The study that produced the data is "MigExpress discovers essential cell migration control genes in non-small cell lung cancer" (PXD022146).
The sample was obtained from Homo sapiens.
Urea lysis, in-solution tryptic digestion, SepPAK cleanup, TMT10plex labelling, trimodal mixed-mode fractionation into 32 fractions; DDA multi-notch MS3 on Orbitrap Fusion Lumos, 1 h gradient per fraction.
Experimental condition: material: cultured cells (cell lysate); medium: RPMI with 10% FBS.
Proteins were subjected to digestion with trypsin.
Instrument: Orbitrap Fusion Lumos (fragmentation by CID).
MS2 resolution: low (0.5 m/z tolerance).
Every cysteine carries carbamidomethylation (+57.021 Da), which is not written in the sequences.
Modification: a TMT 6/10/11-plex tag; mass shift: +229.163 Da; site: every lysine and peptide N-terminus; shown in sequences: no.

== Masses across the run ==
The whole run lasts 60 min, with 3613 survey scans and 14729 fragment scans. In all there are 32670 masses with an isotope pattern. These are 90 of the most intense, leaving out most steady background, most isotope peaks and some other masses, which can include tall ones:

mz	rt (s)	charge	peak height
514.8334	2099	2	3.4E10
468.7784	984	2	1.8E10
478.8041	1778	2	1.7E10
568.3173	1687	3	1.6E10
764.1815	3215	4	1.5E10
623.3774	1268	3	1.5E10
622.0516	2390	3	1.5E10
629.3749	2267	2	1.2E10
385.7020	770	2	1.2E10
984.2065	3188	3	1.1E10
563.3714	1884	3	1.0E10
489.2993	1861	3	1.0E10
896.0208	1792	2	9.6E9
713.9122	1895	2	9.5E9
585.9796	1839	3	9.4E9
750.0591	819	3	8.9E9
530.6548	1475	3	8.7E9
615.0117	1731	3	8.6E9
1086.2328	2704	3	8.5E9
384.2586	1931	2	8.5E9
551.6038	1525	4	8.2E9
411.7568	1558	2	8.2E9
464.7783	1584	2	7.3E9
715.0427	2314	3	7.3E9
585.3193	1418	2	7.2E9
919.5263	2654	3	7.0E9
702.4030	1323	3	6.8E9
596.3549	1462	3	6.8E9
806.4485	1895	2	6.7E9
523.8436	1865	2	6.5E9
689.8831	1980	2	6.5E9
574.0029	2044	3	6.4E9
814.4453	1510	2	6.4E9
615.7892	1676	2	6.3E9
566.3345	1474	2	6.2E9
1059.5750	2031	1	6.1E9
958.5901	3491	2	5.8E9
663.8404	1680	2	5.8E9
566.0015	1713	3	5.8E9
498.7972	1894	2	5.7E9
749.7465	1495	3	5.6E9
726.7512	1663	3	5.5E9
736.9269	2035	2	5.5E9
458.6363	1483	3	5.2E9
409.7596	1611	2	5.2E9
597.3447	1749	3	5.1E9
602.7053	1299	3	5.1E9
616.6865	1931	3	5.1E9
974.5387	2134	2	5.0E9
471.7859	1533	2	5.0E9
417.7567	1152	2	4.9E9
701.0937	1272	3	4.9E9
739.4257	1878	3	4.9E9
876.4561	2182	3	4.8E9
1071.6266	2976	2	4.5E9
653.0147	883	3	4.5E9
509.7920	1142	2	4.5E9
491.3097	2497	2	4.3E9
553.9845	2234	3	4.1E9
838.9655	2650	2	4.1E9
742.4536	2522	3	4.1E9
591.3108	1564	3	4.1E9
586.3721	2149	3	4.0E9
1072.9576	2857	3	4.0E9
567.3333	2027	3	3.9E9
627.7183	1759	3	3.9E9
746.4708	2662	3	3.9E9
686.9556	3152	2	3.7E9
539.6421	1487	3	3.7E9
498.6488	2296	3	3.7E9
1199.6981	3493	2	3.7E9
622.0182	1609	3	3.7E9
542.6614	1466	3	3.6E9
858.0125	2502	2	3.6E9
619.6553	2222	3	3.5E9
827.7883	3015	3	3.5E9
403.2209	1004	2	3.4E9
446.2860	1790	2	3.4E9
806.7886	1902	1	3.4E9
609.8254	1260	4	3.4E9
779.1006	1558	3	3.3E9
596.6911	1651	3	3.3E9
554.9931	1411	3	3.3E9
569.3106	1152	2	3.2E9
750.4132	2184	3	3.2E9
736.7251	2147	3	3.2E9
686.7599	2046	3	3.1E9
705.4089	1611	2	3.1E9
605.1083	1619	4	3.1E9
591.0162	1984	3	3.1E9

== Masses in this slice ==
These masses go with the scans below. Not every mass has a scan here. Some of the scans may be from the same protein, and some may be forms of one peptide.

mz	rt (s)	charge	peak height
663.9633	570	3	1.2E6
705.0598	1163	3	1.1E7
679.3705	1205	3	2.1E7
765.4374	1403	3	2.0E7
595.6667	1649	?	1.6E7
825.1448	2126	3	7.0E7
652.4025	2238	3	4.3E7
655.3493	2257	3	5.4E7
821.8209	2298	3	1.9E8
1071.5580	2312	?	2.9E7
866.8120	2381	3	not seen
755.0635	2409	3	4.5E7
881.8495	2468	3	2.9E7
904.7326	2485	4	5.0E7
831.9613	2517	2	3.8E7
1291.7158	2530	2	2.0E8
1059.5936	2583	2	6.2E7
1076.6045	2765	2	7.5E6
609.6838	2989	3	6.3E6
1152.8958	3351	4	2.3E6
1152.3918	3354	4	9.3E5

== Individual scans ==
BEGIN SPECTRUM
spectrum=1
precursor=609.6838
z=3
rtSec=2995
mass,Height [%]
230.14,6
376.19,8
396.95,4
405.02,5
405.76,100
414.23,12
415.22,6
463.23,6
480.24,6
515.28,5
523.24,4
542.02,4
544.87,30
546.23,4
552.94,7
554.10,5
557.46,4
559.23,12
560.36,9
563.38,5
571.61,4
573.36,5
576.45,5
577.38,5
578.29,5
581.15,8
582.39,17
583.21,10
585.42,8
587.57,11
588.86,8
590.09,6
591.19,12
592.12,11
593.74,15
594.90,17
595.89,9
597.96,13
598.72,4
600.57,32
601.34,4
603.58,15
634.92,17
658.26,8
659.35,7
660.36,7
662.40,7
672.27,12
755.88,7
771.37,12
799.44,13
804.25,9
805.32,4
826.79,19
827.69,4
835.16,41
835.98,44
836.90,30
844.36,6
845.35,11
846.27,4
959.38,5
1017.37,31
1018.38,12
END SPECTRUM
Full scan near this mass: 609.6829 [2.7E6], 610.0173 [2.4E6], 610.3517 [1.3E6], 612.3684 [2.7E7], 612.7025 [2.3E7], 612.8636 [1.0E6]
Ranking:
* SLELVMDMFKR (99%)
Protein: Manganese-dependent ADP-ribose/CDP-alcohol diphosphatase (ADPRM, Q3LIE5)
Ions assigned:
y4^2+	405.76
y5^2+	463.23
y7^2+	578.29
y8^2+	634.92
y10^2+	755.88
b3	559.23
b4	672.27
b5	771.37
b7	1017.37
b10^2+	826.79
y2-NH3	515.28
y3-NH3	662.40
parent-H2O^3+	603.58
b7 13C	1018.38

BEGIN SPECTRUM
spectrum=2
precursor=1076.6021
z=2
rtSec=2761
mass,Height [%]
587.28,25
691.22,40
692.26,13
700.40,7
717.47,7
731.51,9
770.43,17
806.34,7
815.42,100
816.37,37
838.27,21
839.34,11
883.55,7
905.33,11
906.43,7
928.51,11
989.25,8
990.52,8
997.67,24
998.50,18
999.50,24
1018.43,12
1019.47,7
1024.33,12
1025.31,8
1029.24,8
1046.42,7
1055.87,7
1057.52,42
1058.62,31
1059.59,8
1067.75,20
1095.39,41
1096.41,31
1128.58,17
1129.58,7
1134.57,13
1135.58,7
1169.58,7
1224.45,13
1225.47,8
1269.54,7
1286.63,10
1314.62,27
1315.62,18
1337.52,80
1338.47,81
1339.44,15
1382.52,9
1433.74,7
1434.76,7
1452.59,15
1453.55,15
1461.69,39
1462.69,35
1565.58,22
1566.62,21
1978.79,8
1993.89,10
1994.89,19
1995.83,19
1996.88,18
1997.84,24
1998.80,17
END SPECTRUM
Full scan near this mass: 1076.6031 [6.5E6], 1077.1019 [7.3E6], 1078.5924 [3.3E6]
Ranking:
* KLDLEAWFPGSGAFR (99%)
Protein: Serine--tRNA ligase, cytoplasmic (SARS1, P49591)
Ions assigned:
y7	691.22
y8	838.27
y9	1024.33
y10	1095.39
y11	1224.45
y12	1337.52
y13	1452.59
y14	1565.58
b1	587.28
b2	700.40
b3	815.42
b4	928.51
b5	1057.52
b6	1128.58
b7	1314.62
b8	1461.69
b8^2+	731.51
a7	1286.63
a8	1433.74
parent-H2O^2+	1067.75
y7 13C	692.26
b3 13C	816.37
y8 13C	839.34
y9 13C	1025.31
b5 13C	1058.62
y10 13C	1096.41
b6 13C	1129.58
y11 13C	1225.47
b7 13C	1315.62
y12 13C	1338.47
y13 13C	1453.55
b8 13C	1462.69
y14 13C	1566.62

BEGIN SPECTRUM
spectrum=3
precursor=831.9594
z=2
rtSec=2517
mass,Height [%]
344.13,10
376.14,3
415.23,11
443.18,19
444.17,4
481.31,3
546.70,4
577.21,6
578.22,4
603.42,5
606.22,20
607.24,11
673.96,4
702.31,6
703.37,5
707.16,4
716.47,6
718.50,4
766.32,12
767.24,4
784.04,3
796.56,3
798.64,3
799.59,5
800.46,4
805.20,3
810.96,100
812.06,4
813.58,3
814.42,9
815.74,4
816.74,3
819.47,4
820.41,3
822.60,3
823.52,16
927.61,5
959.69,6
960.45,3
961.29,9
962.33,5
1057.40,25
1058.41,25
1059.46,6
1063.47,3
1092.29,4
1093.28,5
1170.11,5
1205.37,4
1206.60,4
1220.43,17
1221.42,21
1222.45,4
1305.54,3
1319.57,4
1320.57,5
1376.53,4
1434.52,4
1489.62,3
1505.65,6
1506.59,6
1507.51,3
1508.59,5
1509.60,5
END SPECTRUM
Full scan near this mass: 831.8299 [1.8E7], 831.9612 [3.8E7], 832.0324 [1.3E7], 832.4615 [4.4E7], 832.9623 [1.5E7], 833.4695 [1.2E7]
Ranking:
* NVYPEEMIVALR (99%)
Protein: Regulation of nuclear pre-mRNA domain-containing protein 2 (RPRD2, Q5VT52)
Ions assigned:
y6	702.31
y9	1057.40
y10	1220.43
y11	1319.57
b1	344.13
b2	443.18
b3	606.22
b6	961.29
b7	1092.29
b8	1205.37
a2	415.23
b5-H2O or y7-NH3	814.42
b2 13C	444.17
b3 13C	607.24
b6 13C	962.33

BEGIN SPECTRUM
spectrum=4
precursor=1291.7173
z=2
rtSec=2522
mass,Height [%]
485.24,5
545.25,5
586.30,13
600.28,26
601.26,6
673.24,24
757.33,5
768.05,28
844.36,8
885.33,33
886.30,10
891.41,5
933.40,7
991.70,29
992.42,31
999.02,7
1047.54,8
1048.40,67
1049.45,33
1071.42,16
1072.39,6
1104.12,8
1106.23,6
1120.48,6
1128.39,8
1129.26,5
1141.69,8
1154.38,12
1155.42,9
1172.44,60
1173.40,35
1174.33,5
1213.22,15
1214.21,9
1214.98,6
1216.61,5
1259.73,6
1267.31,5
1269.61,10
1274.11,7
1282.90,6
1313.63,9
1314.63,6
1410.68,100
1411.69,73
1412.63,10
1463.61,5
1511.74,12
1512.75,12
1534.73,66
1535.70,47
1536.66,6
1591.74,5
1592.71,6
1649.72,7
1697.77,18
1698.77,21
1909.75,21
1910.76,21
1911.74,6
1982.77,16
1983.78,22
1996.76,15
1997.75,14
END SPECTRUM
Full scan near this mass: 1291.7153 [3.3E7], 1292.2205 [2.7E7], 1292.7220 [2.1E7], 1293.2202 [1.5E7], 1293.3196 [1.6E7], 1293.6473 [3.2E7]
Ranking:
* AAIDWFDGKEFSGNPIK (99%)
Protein: RNA-binding protein FUS (FUS, P35637)
Ions assigned:
y3	586.30
y5	757.33
y6	844.36
y8	1120.48
y10	1534.73
y10^2+	768.05
y11	1649.72
y13	1982.77
y13^2+	992.42
y15^2+	1106.23
y16^2+	1141.69
b3	485.24
b4	600.28
b6	933.40
b7	1048.40
b10	1591.74
b14	1996.76
b14^2+	999.02
b15^2+	1047.54
b16^2+	1104.12
b4 13C	601.26
b7 13C	1049.45
y10 13C	1535.70
b10 13C	1592.71
y13 13C	1983.78
b14 13C	1997.75

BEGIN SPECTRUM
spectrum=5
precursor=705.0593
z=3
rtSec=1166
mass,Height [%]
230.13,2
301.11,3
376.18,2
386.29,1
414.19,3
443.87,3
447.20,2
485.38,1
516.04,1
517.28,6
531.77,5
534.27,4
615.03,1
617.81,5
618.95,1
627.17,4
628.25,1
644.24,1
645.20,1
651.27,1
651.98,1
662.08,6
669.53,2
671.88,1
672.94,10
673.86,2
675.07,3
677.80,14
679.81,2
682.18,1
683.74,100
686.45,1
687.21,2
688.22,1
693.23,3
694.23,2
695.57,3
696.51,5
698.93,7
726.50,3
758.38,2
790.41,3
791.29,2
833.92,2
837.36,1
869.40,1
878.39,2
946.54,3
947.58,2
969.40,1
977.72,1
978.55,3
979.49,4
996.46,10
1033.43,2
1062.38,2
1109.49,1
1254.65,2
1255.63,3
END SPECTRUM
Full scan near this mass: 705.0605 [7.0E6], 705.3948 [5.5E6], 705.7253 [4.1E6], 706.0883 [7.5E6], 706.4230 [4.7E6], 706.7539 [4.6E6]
Ranking:
* KLGEM(+15.99)W(+15.99)SEQSAK (90%)
Protein: High mobility group protein B2 (HMGB2, P26583)
Ions assigned:
y1	376.18
y3	534.27
b4^2+	443.87
b7^2+	662.08
b8^2+	726.50
b9^2+	790.41
y7-H2O^2+	531.77

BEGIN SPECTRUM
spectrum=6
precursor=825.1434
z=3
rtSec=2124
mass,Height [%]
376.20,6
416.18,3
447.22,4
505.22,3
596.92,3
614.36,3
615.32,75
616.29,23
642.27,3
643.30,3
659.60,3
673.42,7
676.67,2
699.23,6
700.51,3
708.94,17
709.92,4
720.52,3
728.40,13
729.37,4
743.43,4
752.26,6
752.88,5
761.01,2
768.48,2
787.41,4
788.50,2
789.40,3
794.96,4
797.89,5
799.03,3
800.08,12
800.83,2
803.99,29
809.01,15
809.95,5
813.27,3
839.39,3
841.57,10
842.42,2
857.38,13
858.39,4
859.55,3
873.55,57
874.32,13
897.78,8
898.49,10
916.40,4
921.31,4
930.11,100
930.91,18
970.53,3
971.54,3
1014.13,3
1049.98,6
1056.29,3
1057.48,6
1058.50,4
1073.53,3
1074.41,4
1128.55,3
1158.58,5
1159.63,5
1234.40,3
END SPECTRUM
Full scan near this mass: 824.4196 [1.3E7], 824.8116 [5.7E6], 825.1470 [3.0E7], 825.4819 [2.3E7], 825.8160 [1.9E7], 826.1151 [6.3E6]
Ranking:
* KAEPM(+15.99)QWASLELPAAK (99%)
Protein: Cysteine and histidine-rich domain-containing protein 1 (CHORDC1, Q9UHD1)
Ions assigned:
y1	376.20
y2	447.22
y4	615.32
y5	728.40
y6	857.38
y7	970.53
y8	1057.48
y9	1128.55
b3	787.41
b6	1159.63
b8^2+	708.94
b10^2+	809.01
b11^2+	873.55
b12^2+	930.11
b14^2+	1014.13
b10-H2O^2+	800.08
y4 13C	616.29
y5 13C	729.37
b3 13C	788.50
y6 13C	858.39
y8 13C	1058.50

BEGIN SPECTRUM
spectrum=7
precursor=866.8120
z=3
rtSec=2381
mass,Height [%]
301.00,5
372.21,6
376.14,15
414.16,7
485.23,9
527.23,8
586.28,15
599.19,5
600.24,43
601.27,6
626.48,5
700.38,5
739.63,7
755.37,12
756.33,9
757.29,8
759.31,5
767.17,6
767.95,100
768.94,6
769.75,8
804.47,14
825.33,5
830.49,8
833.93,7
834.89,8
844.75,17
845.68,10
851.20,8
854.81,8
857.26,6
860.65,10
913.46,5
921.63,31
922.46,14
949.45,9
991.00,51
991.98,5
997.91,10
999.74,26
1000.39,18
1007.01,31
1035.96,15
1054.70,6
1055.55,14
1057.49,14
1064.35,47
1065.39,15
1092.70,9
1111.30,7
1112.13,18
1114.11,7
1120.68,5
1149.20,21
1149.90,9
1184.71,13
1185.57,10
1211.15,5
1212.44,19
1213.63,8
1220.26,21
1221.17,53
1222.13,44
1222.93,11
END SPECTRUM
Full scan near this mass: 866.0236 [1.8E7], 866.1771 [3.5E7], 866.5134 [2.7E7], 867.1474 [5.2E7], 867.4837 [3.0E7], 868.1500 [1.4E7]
Relative to scan 4, this peptide measures about 15.99 Da heavier. The peaks in common include scan 4's b3, b4, y3 and y10^2+. Shifted by that mass, divided by the ion's charge: scan 4's b6 to 949.45, b7 to 1064.35, b14^2+ to 1007.01, b15^2+ to 1055.55, b16^2+ to 1112.13.
Ranking:
* AAIDW(+15.99)FDGKEFSGNPIK (75%)
Protein: RNA-binding protein FUS (FUS, P35637), if the peptide is right
Ions assigned:
y1	376.14
y3	586.28
y4	700.38
y10^2+	767.95
y11^2+	825.33
y13^2+	999.74
y14^2+	1057.49
y15^2+	1114.11
y16^2+	1149.90
b1	301.00
b2	372.21
b3	485.23
b4	600.24
b6	949.45
b7	1064.35
b10^2+	804.47
b12^2+	921.63
b14^2+	1007.01
b15^2+	1055.55
b16^2+	1112.13
y13-H2O^2+	991.00
b14-H2O^2+	997.91
parent-H2O^3+	860.65
b4 13C	601.27
b7 13C	1065.39

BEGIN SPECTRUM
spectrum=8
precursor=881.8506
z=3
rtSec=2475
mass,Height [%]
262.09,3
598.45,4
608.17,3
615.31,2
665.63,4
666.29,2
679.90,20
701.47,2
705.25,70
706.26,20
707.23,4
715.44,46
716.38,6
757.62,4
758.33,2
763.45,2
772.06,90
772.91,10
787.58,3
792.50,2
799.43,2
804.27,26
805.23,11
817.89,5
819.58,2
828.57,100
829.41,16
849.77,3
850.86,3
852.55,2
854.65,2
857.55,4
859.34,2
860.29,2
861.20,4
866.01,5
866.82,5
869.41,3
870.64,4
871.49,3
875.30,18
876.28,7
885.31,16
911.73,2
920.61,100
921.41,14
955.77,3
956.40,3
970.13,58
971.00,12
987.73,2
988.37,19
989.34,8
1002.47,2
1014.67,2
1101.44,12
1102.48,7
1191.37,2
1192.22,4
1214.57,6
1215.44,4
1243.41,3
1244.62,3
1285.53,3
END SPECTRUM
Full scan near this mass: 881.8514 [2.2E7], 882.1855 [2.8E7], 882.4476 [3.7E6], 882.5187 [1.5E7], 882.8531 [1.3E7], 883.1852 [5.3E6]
Ranking:
* IKVAGPNGYAILLAVPGSSDSR (99%)
Protein: RNA-binding protein 15 (RBM15, Q96T37)
Ions assigned:
y2	262.09
y6	608.17
y7	705.25
y8	804.27
y9	875.30
y10	988.37
y11	1101.44
y12	1214.57
y13	1285.53
b3	799.43
b4	870.64
b9^2+	679.90
b10^2+	715.44
b11^2+	772.06
b12^2+	828.57
b13^2+	885.31
b14^2+	920.61
b15^2+	970.13
b4-H2O	852.55
y7 13C	706.26
y8 13C	805.23
y9 13C	876.28
y10 13C	989.34
y11 13C	1102.48
y12 13C	1215.44

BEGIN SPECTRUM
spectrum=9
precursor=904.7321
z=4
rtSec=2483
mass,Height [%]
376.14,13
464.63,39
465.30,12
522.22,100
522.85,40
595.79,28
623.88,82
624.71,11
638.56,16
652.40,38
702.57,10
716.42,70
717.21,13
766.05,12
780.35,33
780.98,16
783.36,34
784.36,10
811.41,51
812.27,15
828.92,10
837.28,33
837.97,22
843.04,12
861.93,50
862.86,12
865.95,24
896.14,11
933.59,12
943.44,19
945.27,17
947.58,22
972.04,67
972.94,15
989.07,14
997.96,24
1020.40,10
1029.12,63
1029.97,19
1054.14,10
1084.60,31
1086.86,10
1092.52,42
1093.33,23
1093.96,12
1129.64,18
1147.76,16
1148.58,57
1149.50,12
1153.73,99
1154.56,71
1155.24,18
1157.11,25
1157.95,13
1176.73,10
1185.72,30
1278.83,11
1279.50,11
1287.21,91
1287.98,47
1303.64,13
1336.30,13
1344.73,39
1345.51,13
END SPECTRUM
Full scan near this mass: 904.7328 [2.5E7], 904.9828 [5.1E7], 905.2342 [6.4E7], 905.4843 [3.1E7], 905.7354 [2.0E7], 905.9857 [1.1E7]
Ranking:
* LIKDDFLQQNGYTPYDRFCPFYK (99%)
Protein: V-type proton ATPase catalytic subunit A (ATP6V1A, P38606)
Ions assigned:
y1	376.14
y4	783.36
y10^2+	811.41
y11^2+	861.93
y13^2+	972.04
y14^2+	1029.12
y16^2+	1157.11
y18^2+	1287.21
y19^2+	1344.73
b6^2+	595.79
b7	1303.64
b7^2+	652.40
b8^2+	716.42
b9^2+	780.35
b11^2+	865.95
b12^2+	947.58
b13^2+	997.96
b16^2+	1185.72
b17^3+	843.04
b19^3+	945.27
b13-H2O^2+	989.07
b16-H2O^2+	1176.73
b5^2+ or y2-NH3	522.22
y5 or y12^2+	943.44
y4 13C	784.36

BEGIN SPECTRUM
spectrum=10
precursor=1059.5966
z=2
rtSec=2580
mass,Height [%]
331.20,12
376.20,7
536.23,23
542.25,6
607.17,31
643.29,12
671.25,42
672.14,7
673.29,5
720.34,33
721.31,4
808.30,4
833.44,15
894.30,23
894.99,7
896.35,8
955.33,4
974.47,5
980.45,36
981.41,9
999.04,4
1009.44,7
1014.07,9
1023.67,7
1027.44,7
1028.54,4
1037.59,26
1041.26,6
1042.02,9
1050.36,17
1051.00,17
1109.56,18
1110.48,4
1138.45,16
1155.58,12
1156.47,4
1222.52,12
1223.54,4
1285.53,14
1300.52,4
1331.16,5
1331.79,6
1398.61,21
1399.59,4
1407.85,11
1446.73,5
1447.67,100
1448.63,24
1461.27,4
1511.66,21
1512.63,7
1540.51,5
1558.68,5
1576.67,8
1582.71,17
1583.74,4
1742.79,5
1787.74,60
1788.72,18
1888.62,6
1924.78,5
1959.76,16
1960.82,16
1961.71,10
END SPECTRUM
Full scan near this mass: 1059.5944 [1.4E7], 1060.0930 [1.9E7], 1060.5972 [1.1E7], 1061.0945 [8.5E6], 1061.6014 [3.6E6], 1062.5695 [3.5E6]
Ranking:
* TPNEPQLEFILACK (99%)
Protein: Inositol polyphosphate 4-phosphatase type II (INPP4B, O15327)
Ions assigned:
y1	376.20
y2	536.23
y3	607.17
y4	720.34
y5	833.44
y6	980.45
y7	1109.56
y8	1222.52
y10	1447.67
y11	1576.67
y13	1787.74
y13^2+	894.30
b1	331.20
b3	542.25
b4	671.25
b6	896.35
b7	1009.44
b8	1138.45
b9	1285.53
b10	1398.61
b11	1511.66
b12	1582.71
b13	1742.79
y11-H2O	1558.68
a4	643.29
parent-H2O^2+	1050.36
b4 13C	672.14
y4 13C	721.31
y6 13C	981.41
y8 13C	1223.54
b10 13C	1399.59
y10 13C	1448.63
b11 13C	1512.63
b12 13C	1583.74
y13 13C	1788.72

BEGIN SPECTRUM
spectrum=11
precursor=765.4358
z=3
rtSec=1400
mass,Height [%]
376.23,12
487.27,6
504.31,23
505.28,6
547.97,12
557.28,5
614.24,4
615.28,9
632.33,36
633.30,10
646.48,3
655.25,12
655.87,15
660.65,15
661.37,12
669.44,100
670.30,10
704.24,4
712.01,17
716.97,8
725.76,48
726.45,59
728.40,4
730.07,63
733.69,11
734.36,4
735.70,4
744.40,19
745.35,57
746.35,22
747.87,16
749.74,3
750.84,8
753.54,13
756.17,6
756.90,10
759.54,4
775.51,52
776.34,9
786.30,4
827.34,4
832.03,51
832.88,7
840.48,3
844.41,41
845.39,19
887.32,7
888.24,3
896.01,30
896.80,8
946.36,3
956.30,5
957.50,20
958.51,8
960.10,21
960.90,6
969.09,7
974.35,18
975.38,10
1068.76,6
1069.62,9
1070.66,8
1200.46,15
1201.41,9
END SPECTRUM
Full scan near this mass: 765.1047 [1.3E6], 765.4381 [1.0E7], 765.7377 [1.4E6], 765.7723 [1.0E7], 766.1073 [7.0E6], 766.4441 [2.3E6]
Ranking:
* QAQTQTSPEHLVLQQK (99%)
Protein: Cip1-interacting zinc finger protein (CIZ1, Q9ULV3)
Ions assigned:
y1	376.23
y2	504.31
y3	632.33
y4	745.35
y5	844.41
y6	957.50
y7^2+	547.97
y10^2+	704.24
y15^2+	969.09
b3	557.28
b5	786.30
b6	887.32
b7	974.35
b9	1200.46
b10^2+	669.44
b11^2+	725.76
b12^2+	775.51
b13^2+	832.03
b14^2+	896.01
y2-NH3	487.27
y3-H2O	614.24
y3-NH3	615.28
y4-NH3	728.40
y5-NH3	827.34
b7-H2O	956.30
b11-H2O^2+	716.97
a7	946.36
b15^2+ or y15-H2O^2+	960.10
y2 13C	505.28
y3 13C	633.30
y4 13C	746.35
y5 13C	845.39
b6 13C	888.24
y6 13C	958.51
b7 13C	975.38
b9 13C	1201.41

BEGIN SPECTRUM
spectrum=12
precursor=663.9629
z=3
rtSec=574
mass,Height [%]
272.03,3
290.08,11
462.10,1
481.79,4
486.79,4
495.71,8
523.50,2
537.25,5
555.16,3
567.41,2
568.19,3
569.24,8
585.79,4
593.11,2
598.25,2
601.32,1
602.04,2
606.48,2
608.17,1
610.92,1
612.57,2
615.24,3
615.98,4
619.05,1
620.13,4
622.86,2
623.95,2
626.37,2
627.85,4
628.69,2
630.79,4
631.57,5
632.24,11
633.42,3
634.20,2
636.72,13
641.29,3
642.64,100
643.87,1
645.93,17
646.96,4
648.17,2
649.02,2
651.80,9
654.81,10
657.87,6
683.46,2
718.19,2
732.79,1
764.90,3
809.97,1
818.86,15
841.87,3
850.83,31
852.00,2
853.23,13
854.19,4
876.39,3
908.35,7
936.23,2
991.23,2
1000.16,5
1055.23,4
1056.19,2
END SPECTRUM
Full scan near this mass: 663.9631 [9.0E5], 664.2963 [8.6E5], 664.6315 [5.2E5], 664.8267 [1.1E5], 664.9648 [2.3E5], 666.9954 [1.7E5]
Ranking:
* GPGGGPGGSHM(+15.99)GGNYGDDR (99%)
Protein: RNA-binding protein FUS (FUS, P35637)
Ions assigned:
y2	290.08
y9	1000.16
y12^2+	641.29
b5	555.16
b10^2+	495.71
b13^2+	626.37
b14^2+	683.46
b15^2+	764.90
b17^2+	850.83
b18^2+	908.35
y2-H2O	272.03
y12-H2O^2+	632.24
b5-H2O	537.25
y10^2+ or b11^2+	569.24
y8 or b9	853.23

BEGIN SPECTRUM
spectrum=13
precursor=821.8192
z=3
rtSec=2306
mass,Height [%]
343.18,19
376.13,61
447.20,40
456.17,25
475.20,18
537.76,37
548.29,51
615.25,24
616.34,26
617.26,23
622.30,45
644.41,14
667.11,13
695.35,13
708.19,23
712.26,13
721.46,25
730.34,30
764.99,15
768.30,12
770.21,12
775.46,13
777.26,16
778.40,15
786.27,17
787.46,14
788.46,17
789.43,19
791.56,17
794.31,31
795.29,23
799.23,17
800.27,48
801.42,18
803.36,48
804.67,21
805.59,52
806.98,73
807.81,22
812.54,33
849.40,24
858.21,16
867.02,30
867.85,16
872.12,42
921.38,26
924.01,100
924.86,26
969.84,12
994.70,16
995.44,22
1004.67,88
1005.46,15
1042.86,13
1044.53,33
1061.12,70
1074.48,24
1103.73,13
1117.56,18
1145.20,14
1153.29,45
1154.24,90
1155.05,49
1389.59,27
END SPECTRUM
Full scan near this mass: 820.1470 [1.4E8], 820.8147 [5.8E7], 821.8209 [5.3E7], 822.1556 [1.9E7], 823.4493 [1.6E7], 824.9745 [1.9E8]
Ranking:
* ILPSYRDTITPQQVFVK (99%)
Protein: Protein PALS2 (PALS2, Q9NZW5)
Ions assigned:
y1	376.13
y2	475.20
y3	622.30
y4	721.46
y5	849.40
y15^2+	1004.67
y16^2+	1061.12
b1	343.18
b2	456.17
b5	803.36
b13^2+	872.12
b14^2+	921.38
b16^2+	1044.53
b7^2+ or y7^2+	537.76
y10^2+ or b10^2+	695.35
b15^2+ or y15-H2O^2+	995.44
y7 or b7	1074.48
b10 or y10	1389.59

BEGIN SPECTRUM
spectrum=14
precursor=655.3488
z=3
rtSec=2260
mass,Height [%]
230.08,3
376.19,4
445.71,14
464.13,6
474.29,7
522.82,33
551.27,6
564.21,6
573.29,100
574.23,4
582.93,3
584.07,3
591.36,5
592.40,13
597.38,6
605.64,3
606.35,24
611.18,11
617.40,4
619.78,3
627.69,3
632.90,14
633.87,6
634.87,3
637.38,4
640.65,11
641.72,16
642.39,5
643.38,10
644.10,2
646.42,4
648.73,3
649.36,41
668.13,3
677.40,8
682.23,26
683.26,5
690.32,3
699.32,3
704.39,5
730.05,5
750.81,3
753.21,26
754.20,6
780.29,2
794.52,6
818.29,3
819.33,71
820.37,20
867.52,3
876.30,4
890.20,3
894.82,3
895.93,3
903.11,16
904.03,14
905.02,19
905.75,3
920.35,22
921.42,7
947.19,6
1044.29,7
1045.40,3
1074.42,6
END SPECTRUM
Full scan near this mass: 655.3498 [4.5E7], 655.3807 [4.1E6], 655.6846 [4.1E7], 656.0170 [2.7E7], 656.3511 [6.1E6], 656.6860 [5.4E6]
Ranking:
* ITFLDTPGHAAFSAMR (99%)
Protein: Translation initiation factor IF-2, mitochondrial (MTIF2, P46199)
Ions assigned:
y4	464.13
y5	611.18
y6	682.23
y7	753.21
y8	890.20
y8^2+	445.71
y9^2+	474.29
y10	1044.29
y10^2+	522.82
y11^2+	573.29
b3	591.36
b4	704.39
b5	819.33
b6	920.35
b8	1074.42
b9^2+	606.35
b10^2+	641.72
b11^2+	677.40
b12^2+	750.81
b10-H2O^2+	632.90
parent-H2O^3+	649.36
y6 13C	683.26
y7 13C	754.20
b5 13C	820.37
b6 13C	921.42
y10 13C	1045.40

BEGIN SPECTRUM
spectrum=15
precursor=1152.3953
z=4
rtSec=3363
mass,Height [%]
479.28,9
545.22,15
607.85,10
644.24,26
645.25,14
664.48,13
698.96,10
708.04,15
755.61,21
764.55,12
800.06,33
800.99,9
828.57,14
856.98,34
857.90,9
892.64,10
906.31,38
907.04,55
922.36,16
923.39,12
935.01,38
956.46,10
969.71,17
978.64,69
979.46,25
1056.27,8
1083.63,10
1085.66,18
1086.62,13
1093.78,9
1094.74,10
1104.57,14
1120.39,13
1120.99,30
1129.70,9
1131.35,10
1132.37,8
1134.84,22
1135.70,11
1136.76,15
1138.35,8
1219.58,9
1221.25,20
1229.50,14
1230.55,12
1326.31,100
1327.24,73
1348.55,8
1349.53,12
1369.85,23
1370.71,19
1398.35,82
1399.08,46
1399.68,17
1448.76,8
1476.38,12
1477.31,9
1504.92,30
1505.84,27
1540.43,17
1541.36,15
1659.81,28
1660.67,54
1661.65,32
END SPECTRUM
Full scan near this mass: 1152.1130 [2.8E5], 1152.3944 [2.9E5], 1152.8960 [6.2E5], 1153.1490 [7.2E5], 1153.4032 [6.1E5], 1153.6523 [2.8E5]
Ranking:
* KGPTDSLGISIAGGVGSPLGDVPIFIAMMHPTGVAAQTQK (90%)
Protein: Multiple PDZ domain protein (MPDZ, O75970)
Ions assigned:
y10	1229.50
y18^2+	1085.66
y21^2+	1221.25
y23^2+	1326.31
y24^2+	1369.85
y25^2+	1398.35
y27^2+	1476.38
y28^2+	1504.92
y29^2+	1540.43
b5^2+	479.28
b8^2+	607.85
b9^2+	664.48
b10^2+	708.04
b11^2+	764.55
b12^2+	800.06
b13^2+	828.57
b14^2+	856.98
b16^2+	935.01
b17^2+	978.64
b19^2+	1083.63
b22^2+	1219.58
y11-H2O	1348.55
a7	1129.70
y10 13C	1230.55

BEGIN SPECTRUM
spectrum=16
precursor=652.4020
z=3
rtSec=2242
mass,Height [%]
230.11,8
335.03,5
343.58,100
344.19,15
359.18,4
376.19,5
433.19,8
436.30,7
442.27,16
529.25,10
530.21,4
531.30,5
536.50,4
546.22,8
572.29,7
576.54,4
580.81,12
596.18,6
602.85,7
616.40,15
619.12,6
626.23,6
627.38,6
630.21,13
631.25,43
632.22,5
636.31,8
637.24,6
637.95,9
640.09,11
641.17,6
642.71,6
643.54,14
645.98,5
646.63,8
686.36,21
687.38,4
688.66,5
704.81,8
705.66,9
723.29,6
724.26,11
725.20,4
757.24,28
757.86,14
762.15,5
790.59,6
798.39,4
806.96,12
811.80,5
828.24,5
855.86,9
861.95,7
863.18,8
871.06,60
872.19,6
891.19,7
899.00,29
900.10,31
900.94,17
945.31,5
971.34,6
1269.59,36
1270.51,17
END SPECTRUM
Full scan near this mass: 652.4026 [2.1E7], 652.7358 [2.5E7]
Ranking:
* IVPGQFLAVDPKGR (99%)
Protein: Splicing factor 3B subunit 3 (SF3B3, Q15393)
Ions assigned:
y4	686.36
y4^2+	343.58
y6	900.10
y7	971.34
y9^2+	616.40
y12^2+	757.24
y13^2+	806.96
b2	442.27
b4	596.18
b5	724.26
b10	1269.59
b13^2+	891.19
y3-NH3	572.29
b10-H2O^2+	626.23
y4 13C	687.38
b5 13C	725.20
y6 13C	900.94
b10 13C	1270.51

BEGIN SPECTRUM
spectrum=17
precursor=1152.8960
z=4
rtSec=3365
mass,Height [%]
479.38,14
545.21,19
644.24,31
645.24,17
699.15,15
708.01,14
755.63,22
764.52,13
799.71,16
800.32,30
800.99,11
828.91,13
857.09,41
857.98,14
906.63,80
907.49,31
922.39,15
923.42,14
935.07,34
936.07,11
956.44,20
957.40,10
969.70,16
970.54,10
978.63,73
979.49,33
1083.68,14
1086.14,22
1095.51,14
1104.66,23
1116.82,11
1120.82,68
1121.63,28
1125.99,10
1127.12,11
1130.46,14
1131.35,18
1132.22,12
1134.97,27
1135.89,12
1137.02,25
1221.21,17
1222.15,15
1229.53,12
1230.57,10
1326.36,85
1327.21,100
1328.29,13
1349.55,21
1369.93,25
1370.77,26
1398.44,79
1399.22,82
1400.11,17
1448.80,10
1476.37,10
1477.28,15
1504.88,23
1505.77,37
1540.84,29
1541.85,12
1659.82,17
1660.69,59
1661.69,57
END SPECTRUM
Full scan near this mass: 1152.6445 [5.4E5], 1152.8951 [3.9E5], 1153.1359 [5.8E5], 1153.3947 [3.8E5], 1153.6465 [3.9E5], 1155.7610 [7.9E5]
Ranking:
* KGPTDSLGISIAGGVGSPLGDVPIFIAMMHPTGVAAQTQK at M+2 (80%)
* KGPTDSLGISIAGGVGSPLGDVPIFIAMMHPTGVAAQ(+0.98)TQK at M+1 (5%)
* KGPTDSLGISIAGGVGSPLGDVPIFIAMMHPTGVAAQTQ(+0.98)K at M+1 (5%)
Protein: Multiple PDZ domain protein (MPDZ, O75970)
Ions assigned, taking the likeliest candidate:
y10	1229.53
y21^2+	1221.21
y23^2+	1326.36
y24^2+	1369.93
y25^2+	1398.44
y27^2+	1476.37
y28^2+	1504.88
b2	644.24
b5^2+	479.38
b10^2+	708.01
b11^2+	764.52
b12^2+	800.32
b14^2+	857.09
b15^2+	906.63
b16^2+	935.07
b17^2+	978.63
b19^2+	1083.68
b2 13C	645.24
y10 13C	1230.57

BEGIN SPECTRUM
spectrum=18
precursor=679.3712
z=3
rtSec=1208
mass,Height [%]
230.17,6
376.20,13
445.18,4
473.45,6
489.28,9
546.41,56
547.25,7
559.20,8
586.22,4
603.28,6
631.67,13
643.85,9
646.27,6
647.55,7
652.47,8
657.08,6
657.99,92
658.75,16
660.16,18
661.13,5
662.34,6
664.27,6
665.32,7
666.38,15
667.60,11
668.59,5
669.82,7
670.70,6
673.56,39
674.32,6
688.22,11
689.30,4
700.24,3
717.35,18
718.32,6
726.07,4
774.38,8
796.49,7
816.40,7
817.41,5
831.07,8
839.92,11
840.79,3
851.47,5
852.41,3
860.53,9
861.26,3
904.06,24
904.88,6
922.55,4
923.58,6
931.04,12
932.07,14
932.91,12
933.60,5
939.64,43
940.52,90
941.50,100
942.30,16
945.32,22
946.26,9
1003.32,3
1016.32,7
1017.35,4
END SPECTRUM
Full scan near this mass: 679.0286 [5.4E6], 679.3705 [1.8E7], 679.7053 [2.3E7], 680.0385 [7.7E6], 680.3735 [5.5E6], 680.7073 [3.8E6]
Ranking:
* SQNEQEAFRNNLK (99%)
Protein: Homer protein homolog 1 (HOMER1, Q86YM7)
Ions assigned:
y1	376.20
y2	489.28
y3	603.28
y4	717.35
y7^2+	546.41
y11^2+	796.49
y12^2+	860.53
b2	445.18
b3	559.20
b4	688.22
b5	816.40
b6	945.32
b7	1016.32
b9^2+	660.16
b11^2+	774.38
b12^2+	831.07
parent-H2O^3+	673.56
b4 13C	689.30
y4 13C	718.32
b6 13C	946.26
b7 13C	1017.35

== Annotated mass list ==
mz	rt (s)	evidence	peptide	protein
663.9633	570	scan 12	GPGGGPGGSHM(+15.99)GGNYGDDR	FUS
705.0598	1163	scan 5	KLGEM(+15.99)W(+15.99)SEQSAK	HMGB2
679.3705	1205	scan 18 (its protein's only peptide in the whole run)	SQNEQEAFRNNLK	HOMER1 (rests on one peptide)
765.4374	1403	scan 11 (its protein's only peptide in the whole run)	QAQTQTSPEHLVLQQK	CIZ1 (rests on one peptide)
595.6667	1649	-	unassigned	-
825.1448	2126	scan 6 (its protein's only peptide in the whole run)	KAEPM(+15.99)QWASLELPAAK	CHORDC1 (rests on one peptide)
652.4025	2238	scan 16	IVPGQFLAVDPKGR	SF3B3
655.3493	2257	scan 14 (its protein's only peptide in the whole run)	ITFLDTPGHAAFSAMR	MTIF2 (rests on one peptide)
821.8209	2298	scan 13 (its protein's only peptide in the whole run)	ILPSYRDTITPQQVFVK	PALS2 (rests on one peptide)
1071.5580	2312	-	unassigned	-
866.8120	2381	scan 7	AAIDW(+15.99)FDGKEFSGNPIK (uncertain)	FUS, if the peptide is right
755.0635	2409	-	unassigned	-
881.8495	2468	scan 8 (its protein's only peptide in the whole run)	IKVAGPNGYAILLAVPGSSDSR	RBM15 (rests on one peptide)
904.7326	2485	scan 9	LIKDDFLQQNGYTPYDRFCPFYK	ATP6V1A
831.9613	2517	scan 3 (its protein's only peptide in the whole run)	NVYPEEMIVALR	RPRD2 (rests on one peptide)
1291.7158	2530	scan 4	AAIDWFDGKEFSGNPIK	FUS
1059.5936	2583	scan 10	TPNEPQLEFILACK	INPP4B
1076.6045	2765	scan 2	KLDLEAWFPGSGAFR	SARS1
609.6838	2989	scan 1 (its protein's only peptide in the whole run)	SLELVMDMFKR	ADPRM (rests on one peptide)
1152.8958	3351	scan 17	KGPTDSLGISIAGGVGSPLGDVPIFIAMMHPTGVAAQTQK at M+2 (uncertain)	MPDZ
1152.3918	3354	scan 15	KGPTDSLGISIAGGVGSPLGDVPIFIAMMHPTGVAAQTQK	MPDZ

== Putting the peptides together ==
- Scans 4 and 12: 2 peptides of RNA-binding protein FUS (FUS, P35637). These scans cover residues 349-365 and 454-472 of its 526 residues. Scan 7 may belong here too.